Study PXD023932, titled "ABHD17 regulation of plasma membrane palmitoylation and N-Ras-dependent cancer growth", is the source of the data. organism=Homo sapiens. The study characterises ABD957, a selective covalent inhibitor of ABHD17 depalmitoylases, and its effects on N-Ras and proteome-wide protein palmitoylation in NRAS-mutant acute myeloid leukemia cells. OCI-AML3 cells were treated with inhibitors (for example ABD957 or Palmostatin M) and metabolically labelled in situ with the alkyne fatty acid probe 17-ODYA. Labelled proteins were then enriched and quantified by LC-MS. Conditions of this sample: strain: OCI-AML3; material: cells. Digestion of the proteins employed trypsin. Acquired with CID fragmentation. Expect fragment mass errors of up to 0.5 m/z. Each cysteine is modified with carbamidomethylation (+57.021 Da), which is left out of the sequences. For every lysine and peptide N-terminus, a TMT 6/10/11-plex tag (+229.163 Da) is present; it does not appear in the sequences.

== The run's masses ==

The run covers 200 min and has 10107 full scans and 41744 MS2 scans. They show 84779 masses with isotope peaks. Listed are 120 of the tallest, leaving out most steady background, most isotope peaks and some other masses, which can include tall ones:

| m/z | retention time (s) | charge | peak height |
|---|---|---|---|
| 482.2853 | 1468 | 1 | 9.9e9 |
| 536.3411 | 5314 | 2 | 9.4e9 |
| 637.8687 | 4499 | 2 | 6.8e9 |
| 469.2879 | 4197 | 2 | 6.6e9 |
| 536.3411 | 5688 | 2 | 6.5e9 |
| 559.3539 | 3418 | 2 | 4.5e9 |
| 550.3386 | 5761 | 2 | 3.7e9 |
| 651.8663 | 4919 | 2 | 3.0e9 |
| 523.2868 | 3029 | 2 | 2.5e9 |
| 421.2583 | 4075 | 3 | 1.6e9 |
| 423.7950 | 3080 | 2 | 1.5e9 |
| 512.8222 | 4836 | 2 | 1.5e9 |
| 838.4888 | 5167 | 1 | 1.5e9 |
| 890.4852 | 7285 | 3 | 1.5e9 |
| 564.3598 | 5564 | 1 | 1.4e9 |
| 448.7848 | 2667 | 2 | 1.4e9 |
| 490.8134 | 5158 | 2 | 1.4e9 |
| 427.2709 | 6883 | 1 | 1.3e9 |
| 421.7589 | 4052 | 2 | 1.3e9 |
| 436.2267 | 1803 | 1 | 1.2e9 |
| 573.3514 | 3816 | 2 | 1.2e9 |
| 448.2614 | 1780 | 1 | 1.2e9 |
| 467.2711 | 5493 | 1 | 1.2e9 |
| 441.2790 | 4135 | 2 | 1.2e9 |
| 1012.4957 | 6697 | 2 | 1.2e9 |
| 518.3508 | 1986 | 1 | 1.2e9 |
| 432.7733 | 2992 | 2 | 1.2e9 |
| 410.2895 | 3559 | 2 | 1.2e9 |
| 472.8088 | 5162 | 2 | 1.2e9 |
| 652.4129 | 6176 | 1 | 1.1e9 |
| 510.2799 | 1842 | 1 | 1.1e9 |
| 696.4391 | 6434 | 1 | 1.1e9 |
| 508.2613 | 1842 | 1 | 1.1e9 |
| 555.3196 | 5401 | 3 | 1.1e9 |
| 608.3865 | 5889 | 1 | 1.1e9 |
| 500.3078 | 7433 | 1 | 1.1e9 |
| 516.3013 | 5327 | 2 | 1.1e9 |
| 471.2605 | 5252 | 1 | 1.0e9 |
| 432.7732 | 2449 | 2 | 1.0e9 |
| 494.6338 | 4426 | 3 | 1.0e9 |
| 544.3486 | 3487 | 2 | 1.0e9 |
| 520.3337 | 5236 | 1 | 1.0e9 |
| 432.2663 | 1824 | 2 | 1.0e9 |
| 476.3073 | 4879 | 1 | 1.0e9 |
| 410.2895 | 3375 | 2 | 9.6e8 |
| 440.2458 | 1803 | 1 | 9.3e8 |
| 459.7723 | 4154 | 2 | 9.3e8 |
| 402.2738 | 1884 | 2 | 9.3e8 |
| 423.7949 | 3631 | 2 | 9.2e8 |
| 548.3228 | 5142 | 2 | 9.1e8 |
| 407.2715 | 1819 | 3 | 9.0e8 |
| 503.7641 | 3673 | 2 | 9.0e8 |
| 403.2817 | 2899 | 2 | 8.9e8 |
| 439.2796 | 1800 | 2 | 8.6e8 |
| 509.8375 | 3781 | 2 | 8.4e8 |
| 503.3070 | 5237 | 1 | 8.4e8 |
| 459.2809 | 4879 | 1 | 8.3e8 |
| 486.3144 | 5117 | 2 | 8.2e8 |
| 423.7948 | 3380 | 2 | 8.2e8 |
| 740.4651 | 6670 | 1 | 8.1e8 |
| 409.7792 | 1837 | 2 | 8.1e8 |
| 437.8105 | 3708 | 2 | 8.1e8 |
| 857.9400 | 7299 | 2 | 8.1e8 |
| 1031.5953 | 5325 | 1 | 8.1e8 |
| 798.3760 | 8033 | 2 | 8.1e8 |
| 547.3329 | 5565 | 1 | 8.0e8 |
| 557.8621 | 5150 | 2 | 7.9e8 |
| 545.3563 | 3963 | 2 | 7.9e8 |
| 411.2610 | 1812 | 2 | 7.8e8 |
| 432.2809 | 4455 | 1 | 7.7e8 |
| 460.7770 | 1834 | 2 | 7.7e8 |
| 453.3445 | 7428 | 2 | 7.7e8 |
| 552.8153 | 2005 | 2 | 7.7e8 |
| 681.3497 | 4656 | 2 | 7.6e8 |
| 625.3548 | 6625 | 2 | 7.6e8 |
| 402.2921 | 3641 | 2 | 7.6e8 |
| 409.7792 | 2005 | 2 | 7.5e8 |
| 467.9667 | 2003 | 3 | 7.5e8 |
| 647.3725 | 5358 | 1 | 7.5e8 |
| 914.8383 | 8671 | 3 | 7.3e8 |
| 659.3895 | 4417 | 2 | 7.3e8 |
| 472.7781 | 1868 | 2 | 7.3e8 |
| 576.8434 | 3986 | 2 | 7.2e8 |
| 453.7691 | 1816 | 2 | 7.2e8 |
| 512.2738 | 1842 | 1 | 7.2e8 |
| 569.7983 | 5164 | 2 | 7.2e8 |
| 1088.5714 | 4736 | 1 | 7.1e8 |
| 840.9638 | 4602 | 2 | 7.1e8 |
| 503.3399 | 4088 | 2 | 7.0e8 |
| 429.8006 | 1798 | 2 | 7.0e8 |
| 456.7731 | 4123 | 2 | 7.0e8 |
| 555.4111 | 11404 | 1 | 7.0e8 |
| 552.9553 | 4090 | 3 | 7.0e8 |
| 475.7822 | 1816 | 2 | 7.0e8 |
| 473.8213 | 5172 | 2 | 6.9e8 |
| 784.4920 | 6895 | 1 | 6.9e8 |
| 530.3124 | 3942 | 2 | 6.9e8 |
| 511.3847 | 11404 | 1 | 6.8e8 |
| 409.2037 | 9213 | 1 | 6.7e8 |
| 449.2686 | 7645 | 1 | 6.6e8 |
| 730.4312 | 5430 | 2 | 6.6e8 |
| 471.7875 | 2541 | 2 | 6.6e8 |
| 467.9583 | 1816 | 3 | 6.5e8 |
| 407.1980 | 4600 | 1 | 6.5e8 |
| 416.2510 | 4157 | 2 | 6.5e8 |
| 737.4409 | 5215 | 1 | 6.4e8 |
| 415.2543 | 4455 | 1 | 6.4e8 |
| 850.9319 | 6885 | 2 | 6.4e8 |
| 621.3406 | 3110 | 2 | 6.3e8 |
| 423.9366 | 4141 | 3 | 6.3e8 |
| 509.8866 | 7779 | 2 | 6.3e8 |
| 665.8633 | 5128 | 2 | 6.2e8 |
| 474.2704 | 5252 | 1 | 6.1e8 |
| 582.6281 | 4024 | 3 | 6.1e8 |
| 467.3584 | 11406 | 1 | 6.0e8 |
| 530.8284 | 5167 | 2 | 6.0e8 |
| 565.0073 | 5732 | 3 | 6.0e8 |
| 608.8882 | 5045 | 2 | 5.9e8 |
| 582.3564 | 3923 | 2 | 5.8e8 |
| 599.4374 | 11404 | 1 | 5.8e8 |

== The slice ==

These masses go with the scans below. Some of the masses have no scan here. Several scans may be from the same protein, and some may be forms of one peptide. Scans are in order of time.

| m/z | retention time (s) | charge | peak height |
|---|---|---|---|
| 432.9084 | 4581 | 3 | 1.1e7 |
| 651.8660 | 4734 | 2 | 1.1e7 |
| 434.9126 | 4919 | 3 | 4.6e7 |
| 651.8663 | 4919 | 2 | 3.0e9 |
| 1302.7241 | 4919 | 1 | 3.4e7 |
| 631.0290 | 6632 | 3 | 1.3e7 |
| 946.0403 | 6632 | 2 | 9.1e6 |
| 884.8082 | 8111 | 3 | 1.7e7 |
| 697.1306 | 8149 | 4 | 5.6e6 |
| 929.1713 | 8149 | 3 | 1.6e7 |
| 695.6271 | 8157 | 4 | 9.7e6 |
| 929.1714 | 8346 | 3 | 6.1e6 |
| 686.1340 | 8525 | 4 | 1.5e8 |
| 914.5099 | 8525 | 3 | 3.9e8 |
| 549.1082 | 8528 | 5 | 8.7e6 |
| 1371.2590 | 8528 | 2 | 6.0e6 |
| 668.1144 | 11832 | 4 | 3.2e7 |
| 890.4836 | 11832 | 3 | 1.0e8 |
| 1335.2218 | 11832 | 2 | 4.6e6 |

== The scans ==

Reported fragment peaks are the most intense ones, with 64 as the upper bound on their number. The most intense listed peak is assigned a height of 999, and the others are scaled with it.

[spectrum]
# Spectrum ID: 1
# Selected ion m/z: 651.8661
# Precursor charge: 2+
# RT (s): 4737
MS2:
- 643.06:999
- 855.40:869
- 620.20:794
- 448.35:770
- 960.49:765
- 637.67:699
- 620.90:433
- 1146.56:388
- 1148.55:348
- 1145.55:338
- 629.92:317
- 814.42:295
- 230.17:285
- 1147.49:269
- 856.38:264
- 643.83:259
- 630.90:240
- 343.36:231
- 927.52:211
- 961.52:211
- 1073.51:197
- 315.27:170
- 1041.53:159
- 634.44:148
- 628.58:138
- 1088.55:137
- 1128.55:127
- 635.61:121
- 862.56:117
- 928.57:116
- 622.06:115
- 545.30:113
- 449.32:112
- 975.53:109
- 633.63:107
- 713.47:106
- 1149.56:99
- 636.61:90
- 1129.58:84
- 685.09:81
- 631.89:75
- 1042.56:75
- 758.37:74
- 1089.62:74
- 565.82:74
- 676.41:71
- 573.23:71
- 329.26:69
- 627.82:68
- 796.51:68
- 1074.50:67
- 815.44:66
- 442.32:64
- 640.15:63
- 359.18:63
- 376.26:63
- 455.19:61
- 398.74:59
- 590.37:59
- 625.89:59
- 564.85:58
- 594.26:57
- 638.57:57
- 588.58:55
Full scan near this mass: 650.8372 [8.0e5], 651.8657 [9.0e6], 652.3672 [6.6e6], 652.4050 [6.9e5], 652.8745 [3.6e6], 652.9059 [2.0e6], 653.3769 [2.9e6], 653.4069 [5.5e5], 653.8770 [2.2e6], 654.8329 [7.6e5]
Sequences that fit:
  LSS(fo)PATLNSR, probability 0.70
  LS(fo)SPATLNSR, probability 0.20
The peaks do not settle the modification site.
Source protein: Trypsin (P00761, Sus scrofa), a common contaminant
Fragment assignments, taking the likeliest candidate:
376.26 y3
590.37 y5
758.37 y7
960.49 y9
343.36 b1
545.30 b3
713.47 b5
814.42 b6
927.52 b7
1041.53 b8
1128.55 b9
359.18 y3-NH3
573.23 y5-NH3
796.51 b6-H2O
315.27 a1
643.06 precursor-H2O++
815.44 b6 isotope
928.57 b7 isotope
961.52 y9 isotope
1042.56 b8 isotope
1129.58 b9 isotope

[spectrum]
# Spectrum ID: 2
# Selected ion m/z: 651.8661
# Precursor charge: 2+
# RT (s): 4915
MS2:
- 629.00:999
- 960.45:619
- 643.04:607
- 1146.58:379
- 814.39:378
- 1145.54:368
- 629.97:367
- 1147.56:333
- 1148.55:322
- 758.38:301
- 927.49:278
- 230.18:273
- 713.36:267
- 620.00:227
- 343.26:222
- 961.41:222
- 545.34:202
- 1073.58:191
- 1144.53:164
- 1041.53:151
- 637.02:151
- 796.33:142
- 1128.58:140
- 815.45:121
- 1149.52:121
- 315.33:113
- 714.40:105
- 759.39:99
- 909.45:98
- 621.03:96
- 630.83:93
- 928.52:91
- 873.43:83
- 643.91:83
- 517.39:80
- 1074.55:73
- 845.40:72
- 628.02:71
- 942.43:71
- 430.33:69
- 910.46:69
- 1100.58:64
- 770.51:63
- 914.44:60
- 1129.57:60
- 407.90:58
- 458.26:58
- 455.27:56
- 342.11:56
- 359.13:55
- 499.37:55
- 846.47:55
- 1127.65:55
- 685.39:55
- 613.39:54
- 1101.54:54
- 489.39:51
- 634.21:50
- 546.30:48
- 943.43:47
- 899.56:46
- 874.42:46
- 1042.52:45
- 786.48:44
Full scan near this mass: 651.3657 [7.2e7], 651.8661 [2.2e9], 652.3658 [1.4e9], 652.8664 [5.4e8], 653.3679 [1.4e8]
Sequences that fit:
  LSS(fo)PATLNSR, probability 0.40
  LS(fo)SPATLNSR, probability 0.35
  LSSPAT(fo)LNSR, probability 0.10
The peaks do not settle the modification site.
Source protein: Trypsin (P00761, Sus scrofa), a common contaminant
Fragment assignments, taking the likeliest candidate:
489.39 y4
758.38 y7
873.43 y8
960.45 y9
343.26 b1
430.33 b2
545.34 b3
713.36 b5
814.39 b6
927.49 b7
1041.53 b8
1128.58 b9
359.13 y3-NH3
942.43 y9-H2O
796.33 b6-H2O
909.45 b7-H2O
315.33 a1
517.39 a3
685.39 a5
786.48 a6
899.56 a7
1100.58 a9
643.04 precursor-H2O++
546.30 b3 isotope
714.40 b5 isotope
759.39 y7 isotope
815.45 b6 isotope
874.42 y8 isotope
910.46 b7-H2O isotope
928.52 b7 isotope
961.41 y9 isotope
1042.52 b8 isotope
1129.57 b9 isotope

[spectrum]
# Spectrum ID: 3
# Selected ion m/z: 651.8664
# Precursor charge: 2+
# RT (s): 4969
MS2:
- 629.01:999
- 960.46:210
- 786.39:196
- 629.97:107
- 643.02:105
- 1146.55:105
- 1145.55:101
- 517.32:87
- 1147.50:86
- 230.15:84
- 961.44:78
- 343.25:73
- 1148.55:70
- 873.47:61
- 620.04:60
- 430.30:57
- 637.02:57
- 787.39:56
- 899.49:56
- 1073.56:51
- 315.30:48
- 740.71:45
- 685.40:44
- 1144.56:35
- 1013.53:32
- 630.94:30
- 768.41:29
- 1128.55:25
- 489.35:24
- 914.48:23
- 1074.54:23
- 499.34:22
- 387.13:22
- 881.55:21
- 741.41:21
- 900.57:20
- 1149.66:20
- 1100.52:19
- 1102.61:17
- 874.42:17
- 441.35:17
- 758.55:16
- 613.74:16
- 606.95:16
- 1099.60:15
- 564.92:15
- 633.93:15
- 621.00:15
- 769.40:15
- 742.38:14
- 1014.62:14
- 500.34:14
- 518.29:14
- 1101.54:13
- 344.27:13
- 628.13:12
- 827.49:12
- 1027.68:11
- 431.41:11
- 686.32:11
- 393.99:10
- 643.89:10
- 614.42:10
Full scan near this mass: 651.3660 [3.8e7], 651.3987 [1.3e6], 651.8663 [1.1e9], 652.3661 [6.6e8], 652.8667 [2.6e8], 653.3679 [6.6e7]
Sequences that fit:
  LSSPATLNS(fo)R, probability 0.90
Source protein: Trypsin (P00761, Sus scrofa), a common contaminant
Fragment assignments:
786.39 y7
873.47 y8
960.46 y9
343.25 b1
430.30 b2
685.40 b5
899.49 b7
1013.53 b8
1128.55 b9
387.13 y3-NH3
881.55 b7-H2O
315.30 a1
489.35 a3
517.32 b3 or y4
643.02 precursor-H2O++
431.41 b2 isotope
686.32 b5 isotope
787.39 y7 isotope
874.42 y8 isotope
900.57 b7 isotope
961.44 y9 isotope
1014.62 b8 isotope

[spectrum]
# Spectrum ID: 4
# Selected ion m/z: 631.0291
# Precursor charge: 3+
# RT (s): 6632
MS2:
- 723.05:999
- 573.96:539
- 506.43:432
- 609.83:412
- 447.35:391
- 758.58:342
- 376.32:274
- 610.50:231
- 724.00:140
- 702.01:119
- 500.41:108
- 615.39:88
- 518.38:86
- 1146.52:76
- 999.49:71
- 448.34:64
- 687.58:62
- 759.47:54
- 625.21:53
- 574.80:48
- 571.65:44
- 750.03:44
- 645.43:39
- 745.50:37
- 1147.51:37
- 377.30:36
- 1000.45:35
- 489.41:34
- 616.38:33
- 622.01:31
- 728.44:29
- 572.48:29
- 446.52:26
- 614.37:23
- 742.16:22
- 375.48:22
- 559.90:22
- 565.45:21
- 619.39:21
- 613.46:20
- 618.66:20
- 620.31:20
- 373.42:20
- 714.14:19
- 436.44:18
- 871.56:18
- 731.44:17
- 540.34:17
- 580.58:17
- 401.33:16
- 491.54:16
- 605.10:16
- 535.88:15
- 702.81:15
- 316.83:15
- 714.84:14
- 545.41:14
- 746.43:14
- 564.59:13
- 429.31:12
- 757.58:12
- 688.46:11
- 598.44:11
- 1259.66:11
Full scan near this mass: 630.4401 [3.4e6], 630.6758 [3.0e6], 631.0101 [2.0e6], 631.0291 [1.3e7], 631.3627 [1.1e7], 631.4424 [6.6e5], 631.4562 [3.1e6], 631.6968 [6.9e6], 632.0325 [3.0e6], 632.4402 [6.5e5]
Sequences that fit:
  VLEGNEQFINAAK, probability 0.99
Source protein: Trypsin (P00761, Sus scrofa) (or a close relative), a common contaminant
Fragment assignments:
376.32 y1
447.35 y2
518.38 y3
745.50 y5
999.49 b7
1146.52 b8
573.96 b8++
1259.66 b9
687.58 b10++
723.05 b11++
758.58 b12++
614.37 y4-H2O
615.39 y4-NH3
728.44 y5-NH3
610.50 b4-H2O
500.41 b7++ or y3-H2O
377.30 y1 isotope
448.34 y2 isotope
616.38 y4-NH3 isotope
746.43 y5 isotope
1000.45 b7 isotope
1147.51 b8 isotope

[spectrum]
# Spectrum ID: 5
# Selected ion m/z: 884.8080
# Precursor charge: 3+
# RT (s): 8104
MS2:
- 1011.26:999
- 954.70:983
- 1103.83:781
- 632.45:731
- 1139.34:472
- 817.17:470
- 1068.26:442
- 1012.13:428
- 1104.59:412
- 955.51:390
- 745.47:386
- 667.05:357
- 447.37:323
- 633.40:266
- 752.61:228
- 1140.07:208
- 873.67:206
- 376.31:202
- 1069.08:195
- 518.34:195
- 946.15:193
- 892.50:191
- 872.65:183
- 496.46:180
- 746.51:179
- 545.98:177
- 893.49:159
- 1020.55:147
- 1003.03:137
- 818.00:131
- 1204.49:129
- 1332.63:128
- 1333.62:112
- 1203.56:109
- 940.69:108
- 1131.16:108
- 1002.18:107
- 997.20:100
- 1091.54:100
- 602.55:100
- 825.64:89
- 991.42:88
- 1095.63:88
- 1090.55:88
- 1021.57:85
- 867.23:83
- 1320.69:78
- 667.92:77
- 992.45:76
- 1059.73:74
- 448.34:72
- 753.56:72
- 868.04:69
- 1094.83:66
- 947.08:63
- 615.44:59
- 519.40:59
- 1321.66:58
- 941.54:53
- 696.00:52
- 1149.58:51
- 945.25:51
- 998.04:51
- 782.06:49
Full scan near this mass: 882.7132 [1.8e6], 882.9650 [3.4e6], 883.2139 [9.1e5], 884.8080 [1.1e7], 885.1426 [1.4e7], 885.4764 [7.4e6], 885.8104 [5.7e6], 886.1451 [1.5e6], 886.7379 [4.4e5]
Relative to scan 4, this peptide measures about 761.34 Da heavier. The peaks in common include scan 4's y1, y2, y3 and y5. Shifted by that mass, divided by the ion's charge: that scan's b8++ to 954.70 (b15++ here), b10++ to 1068.26 (b17++ here), b11++ to 1103.83 (b18++ here), b12++ to 1139.34 (b19++ here).
Sequences that fit:
  LGEHN(-nh3)IDVLEGNEQFINAAK, probability 0.65
Source protein: Trypsin (P00761, Sus scrofa), a common contaminant, if the peptide is right
Fragment assignments:
376.31 y1
447.37 y2
518.34 y3
632.45 y4
745.47 y5
892.50 y6
1020.55 y7
1149.58 y8
1320.69 y10
782.06 y12++
991.42 b7
496.46 b7++
1090.55 b8
545.98 b8++
1203.56 b9
602.55 b9++
1332.63 b10
667.05 b10++
752.61 b12++
817.17 b13++
954.70 b15++
1011.26 b16++
1068.26 b17++
1103.83 b18++
1139.34 b19++
615.44 y4-NH3
1002.18 b16-H2O++
448.34 y2 isotope
519.40 y3 isotope
633.40 y4 isotope
746.51 y5 isotope
1021.57 y7 isotope
1321.66 y10 isotope
1333.62 b10 isotope

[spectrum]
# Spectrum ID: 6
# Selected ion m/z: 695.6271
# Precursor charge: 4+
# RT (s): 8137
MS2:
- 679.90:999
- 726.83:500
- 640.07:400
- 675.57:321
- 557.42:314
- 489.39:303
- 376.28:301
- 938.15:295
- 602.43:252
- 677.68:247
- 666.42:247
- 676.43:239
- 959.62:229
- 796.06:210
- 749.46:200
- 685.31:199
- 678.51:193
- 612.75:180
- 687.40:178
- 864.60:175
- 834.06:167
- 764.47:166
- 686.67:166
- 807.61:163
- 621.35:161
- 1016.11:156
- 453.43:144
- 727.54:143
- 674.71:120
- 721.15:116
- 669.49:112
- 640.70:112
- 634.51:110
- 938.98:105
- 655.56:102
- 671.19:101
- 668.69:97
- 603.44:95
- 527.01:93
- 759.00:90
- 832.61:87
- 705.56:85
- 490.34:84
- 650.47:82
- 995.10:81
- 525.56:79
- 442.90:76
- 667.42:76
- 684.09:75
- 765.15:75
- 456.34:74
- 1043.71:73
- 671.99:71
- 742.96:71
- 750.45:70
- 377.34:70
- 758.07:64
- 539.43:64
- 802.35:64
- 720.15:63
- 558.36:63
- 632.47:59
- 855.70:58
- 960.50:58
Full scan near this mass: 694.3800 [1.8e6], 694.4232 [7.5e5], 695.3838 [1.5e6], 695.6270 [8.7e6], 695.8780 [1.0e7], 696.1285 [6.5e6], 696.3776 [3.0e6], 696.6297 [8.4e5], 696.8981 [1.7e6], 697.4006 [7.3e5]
Sequences that fit:
  IITHPNFNGNTLDNDIM(ox)LIK and a sodium ion in place of a proton (+21.982 Da), position not fixed by the fragments, probability 0.90
Source protein: Trypsin (P00761, Sus scrofa), a common contaminant
Fragment assignments:
376.28 y1
489.39 y2
602.43 y3
749.46 y4
807.61 y12++
864.60 y13++
938.15 y14++
995.10 y15++
1043.71 y16++
456.34 b2
557.42 b3
453.43 b6++
527.01 b7++
669.49 b10++
720.15 b11++
834.06 b13++
959.62 b15++
1016.11 b16++
539.43 b3-H2O
666.42 a4
377.34 y1 isotope
490.34 y2 isotope
558.36 b3 isotope
603.44 y3 isotope
750.45 y4 isotope

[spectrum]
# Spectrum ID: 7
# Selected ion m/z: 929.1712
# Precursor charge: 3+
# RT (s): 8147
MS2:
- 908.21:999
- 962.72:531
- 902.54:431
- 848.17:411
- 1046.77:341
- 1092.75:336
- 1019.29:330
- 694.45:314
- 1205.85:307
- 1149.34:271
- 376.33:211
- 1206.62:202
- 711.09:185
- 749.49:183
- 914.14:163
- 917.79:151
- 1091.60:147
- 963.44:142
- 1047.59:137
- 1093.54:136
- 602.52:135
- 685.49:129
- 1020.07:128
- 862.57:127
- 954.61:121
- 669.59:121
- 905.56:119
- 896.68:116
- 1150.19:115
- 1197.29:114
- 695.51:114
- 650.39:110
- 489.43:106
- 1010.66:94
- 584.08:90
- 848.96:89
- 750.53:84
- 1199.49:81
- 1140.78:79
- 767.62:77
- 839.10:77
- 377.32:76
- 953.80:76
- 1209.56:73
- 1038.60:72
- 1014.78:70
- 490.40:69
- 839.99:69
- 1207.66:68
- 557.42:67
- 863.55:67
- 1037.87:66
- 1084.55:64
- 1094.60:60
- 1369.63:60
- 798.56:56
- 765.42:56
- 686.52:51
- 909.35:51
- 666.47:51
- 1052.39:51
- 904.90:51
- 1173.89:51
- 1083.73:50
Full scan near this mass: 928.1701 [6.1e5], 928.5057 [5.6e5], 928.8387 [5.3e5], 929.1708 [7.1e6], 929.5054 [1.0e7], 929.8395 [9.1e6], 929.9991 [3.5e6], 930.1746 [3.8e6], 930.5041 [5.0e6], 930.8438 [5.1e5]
Against scan 6, the neutral mass is about 6.01 Da heavier. Shared peaks include that scan's b3, b10++, y1, y3 and y4. Moved by the same mass, divided by the ion's charge: that scan's b15++ to 962.72, b16++ to 1019.29, y16++ to 1046.77.
Sequences that fit:
  IITHPNFNGNT(fo)LDNDIM(ox)LIK, probability 0.85
Source protein: Trypsin (P00761, Sus scrofa), a common contaminant
Fragment assignments:
376.33 y1
602.52 y3
749.49 y4
862.57 y5
1091.60 y7
1046.77 y16++
557.42 b3
694.45 b4
905.56 b6
584.08 b8++
669.59 b10++
848.17 b13++
904.90 b14++
962.72 b15++
1019.29 b16++
1092.75 b17++
1149.34 b18++
1205.85 b19++
839.10 b13-H2O++
1083.73 b17-H2O++
666.47 a4
489.43 y2 or y6++
377.32 y1 isotope
695.51 b4 isotope
750.53 y4 isotope
863.55 y5 isotope

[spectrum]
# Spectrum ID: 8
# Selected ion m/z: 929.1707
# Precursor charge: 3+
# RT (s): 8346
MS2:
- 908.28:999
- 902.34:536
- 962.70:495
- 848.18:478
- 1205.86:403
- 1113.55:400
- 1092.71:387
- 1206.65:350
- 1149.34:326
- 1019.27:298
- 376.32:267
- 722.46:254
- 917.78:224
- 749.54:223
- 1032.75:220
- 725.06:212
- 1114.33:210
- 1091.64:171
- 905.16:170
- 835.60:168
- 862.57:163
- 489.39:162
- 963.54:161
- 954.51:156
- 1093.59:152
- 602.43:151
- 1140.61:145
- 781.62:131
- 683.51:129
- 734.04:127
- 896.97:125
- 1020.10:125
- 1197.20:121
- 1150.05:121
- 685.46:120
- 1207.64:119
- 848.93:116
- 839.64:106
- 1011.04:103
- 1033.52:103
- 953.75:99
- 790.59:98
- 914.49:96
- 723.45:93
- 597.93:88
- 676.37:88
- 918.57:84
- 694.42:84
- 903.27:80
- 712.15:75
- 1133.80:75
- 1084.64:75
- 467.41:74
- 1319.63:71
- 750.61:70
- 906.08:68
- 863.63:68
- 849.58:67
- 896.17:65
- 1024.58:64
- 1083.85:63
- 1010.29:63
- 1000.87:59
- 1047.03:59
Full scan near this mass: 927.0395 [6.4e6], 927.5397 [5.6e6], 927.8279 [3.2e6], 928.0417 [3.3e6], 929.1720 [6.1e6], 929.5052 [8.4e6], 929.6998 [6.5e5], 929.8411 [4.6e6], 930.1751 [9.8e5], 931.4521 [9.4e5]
Same precursor as scan 7, but 3 min later. A modification may sit on another residue here, which would move the fragments between the two sites. The peaks in common include scan 7's b17++, b18++, b19++, y1, y3, y4, y5 and y7.
Sequences that fit:
  IIT(fo)HPNFNGNTLDNDIM(ox)LIK, probability 0.75
Source protein: Trypsin (P00761, Sus scrofa), a common contaminant, if the peptide is right
Fragment assignments:
376.32 y1
489.39 y2
602.43 y3
749.54 y4
862.57 y5
1091.64 y7
1206.65 y8
1319.63 y9
1032.75 y16++
722.46 b4
467.41 b6++
597.93 b8++
683.51 b10++
734.04 b11++
790.59 b12++
848.18 b13++
905.16 b14++
962.70 b15++
1019.27 b16++
1092.71 b17++
1149.34 b18++
1205.86 b19++
725.06 b11-H2O++
781.62 b12-H2O++
896.17 b14-H2O++
694.42 a4
723.45 b4 isotope
750.61 y4 isotope
863.63 y5 isotope
1207.64 y8 isotope

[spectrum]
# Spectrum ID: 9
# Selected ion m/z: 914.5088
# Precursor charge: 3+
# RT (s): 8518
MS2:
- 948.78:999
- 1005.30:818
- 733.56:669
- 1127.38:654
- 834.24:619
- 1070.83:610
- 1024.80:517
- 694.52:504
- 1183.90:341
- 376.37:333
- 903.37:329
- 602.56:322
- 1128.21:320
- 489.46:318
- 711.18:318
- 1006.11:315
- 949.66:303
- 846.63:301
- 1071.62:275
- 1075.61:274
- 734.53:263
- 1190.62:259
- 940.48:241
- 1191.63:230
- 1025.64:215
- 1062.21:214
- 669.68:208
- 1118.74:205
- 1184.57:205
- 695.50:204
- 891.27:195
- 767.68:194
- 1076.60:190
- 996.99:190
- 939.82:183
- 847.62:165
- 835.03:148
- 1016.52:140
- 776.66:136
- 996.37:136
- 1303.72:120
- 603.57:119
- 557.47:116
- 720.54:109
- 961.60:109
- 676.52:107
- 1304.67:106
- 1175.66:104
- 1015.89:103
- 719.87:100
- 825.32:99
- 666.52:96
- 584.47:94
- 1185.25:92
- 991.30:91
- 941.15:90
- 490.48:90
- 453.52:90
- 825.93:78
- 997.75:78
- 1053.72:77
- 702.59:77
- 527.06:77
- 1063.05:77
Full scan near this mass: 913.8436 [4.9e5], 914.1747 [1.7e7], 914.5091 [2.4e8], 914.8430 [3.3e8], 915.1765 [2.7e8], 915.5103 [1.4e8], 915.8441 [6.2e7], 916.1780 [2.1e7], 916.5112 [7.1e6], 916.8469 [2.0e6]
Relative to scan 6, the neutral mass is about 37.97 Da lighter. Shared peaks include that scan's b6++, b7++, b10++, b11++, b13++, y1, y2 and y3. Moved by the same mass, divided by the ion's charge: scan 6's y16++ to 1024.80.
Sequences that fit:
  IITHPNFNGNTLDNDIMLIK, probability 0.99
Source protein: Trypsin (P00761, Sus scrofa), a common contaminant
Fragment assignments:
376.37 y1
489.46 y2
602.56 y3
733.56 y4
846.63 y5
961.60 y6
1075.61 y7
1190.62 y8
1303.72 y9
1024.80 y16++
557.47 b3
694.52 b4
453.52 b6++
527.06 b7++
669.68 b10++
719.87 b11++
776.66 b12++
834.24 b13++
891.27 b14++
948.78 b15++
1005.30 b16++
1070.83 b17++
1127.38 b18++
1183.90 b19++
676.52 b4-H2O
711.18 b11-H2O++
767.68 b12-H2O++
666.52 a4
490.48 y2 isotope
603.57 y3 isotope
695.50 b4 isotope
734.53 y4 isotope
847.62 y5 isotope
1076.60 y7 isotope
1191.63 y8 isotope
1304.67 y9 isotope

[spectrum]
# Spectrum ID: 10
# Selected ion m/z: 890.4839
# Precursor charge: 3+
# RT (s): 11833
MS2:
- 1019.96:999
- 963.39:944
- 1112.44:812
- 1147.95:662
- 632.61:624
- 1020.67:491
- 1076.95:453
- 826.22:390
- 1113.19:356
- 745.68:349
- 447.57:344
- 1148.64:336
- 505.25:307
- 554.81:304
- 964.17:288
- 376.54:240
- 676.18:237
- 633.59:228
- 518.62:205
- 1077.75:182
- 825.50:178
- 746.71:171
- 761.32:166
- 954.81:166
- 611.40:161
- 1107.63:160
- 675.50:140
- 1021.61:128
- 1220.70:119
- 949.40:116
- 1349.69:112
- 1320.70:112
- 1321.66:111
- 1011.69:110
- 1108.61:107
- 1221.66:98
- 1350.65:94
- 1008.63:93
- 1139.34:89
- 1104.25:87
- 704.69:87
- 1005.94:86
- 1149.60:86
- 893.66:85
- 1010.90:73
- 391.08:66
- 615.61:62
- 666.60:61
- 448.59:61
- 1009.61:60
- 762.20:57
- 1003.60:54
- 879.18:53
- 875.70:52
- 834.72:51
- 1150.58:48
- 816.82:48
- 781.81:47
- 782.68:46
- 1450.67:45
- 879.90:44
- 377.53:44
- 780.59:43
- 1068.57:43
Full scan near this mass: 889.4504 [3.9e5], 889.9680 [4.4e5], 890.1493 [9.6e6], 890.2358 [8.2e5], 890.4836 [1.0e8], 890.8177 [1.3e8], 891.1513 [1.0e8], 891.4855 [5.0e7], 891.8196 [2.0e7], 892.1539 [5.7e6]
Relative to scan 4, the neutral mass is about 778.36 Da heavier. Recurring here: scan 4's y1, y2, y3 and y5. Moved by the same mass, divided by the ion's charge: that scan's b8++ to 963.39 (b15++ here), b10++ to 1076.95 (b17++ here), b11++ to 1112.44 (b18++ here), b12++ to 1147.95 (b19++ here).
Sequences that fit:
  LGEHNIDVLEGNEQFINAAK, probability 0.99
Source protein: Trypsin (P00761, Sus scrofa), a common contaminant
Fragment assignments:
376.54 y1
447.57 y2
518.62 y3
632.61 y4
745.68 y5
1020.67 y7
1320.70 y10
666.60 b4
780.59 b5
391.08 b5++
893.66 b6
1008.63 b7
505.25 b7++
1107.63 b8
1220.70 b9
1349.69 b10
675.50 b10++
761.32 b12++
825.50 b13++
963.39 b15++
1019.96 b16++
1076.95 b17++
1112.44 b18++
1147.95 b19++
615.61 y4-NH3
816.82 b13-H2O++
1010.90 b16-H2O++
377.53 y1 isotope
448.59 y2 isotope
633.59 y4 isotope
746.71 y5 isotope
1009.61 b7 isotope
1021.61 y7 isotope
1108.61 b8 isotope
1221.66 b9 isotope
1321.66 y10 isotope
1350.65 b10 isotope

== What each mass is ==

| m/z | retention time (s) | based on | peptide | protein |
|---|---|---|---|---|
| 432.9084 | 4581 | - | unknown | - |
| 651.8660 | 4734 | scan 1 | LSS(fo)PATLNSR (site uncertain) | Trypsin (P00761) of Sus scrofa, a contaminant |
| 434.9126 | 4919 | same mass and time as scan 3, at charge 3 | LSSPATLNS(fo)R | Trypsin (P00761) of Sus scrofa, a contaminant |
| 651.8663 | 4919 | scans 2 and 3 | LSSPATLNS(fo)R | Trypsin (P00761) of Sus scrofa, a contaminant |
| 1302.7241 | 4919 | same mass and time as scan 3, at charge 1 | LSSPATLNS(fo)R | Trypsin (P00761) of Sus scrofa, a contaminant |
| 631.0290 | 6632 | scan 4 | VLEGNEQFINAAK | Trypsin (P00761) of Sus scrofa (or a close relative), a contaminant |
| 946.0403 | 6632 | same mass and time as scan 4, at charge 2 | VLEGNEQFINAAK | Trypsin (P00761) of Sus scrofa (or a close relative), a contaminant |
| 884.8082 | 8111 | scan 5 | LGEHN(-nh3)IDVLEGNEQFINAAK (uncertain) | Trypsin (P00761) of Sus scrofa, a contaminant, if the peptide is right |
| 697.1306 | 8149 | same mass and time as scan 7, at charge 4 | IITHPNFNGNT(fo)LDNDIM(ox)LIK | Trypsin (P00761) of Sus scrofa, a contaminant |
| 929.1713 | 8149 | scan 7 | IITHPNFNGNT(fo)LDNDIM(ox)LIK | Trypsin (P00761) of Sus scrofa, a contaminant |
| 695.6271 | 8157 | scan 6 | IITHPNFNGNTLDNDIM(ox)LIK, carrying a sodium ion in place of a proton (+21.982 Da) at an undetermined site | Trypsin (P00761) of Sus scrofa, a contaminant |
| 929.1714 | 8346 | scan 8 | IIT(fo)HPNFNGNTLDNDIM(ox)LIK (uncertain) | Trypsin (P00761) of Sus scrofa, a contaminant, if the peptide is right |
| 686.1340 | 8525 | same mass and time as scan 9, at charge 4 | IITHPNFNGNTLDNDIMLIK | Trypsin (P00761) of Sus scrofa, a contaminant |
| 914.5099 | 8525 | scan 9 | IITHPNFNGNTLDNDIMLIK | Trypsin (P00761) of Sus scrofa, a contaminant |
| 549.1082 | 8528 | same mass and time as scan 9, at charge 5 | IITHPNFNGNTLDNDIMLIK | Trypsin (P00761) of Sus scrofa, a contaminant |
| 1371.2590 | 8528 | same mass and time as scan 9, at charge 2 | IITHPNFNGNTLDNDIMLIK | Trypsin (P00761) of Sus scrofa, a contaminant |
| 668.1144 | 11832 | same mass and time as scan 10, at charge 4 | LGEHNIDVLEGNEQFINAAK | Trypsin (P00761) of Sus scrofa, a contaminant |
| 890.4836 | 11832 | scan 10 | LGEHNIDVLEGNEQFINAAK | Trypsin (P00761) of Sus scrofa, a contaminant |
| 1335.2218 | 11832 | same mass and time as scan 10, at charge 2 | LGEHNIDVLEGNEQFINAAK | Trypsin (P00761) of Sus scrofa, a contaminant |

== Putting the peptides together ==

- Scans 1, 2, 3, 4, 6, 7, 9 and 10: 4 peptides of Trypsin (P00761, Sus scrofa), a common contaminant. These scans cover residues 58-107 of its 231 residues. 1 of the peptides could also come from a close relative. Scans 5 and 8 may belong here too.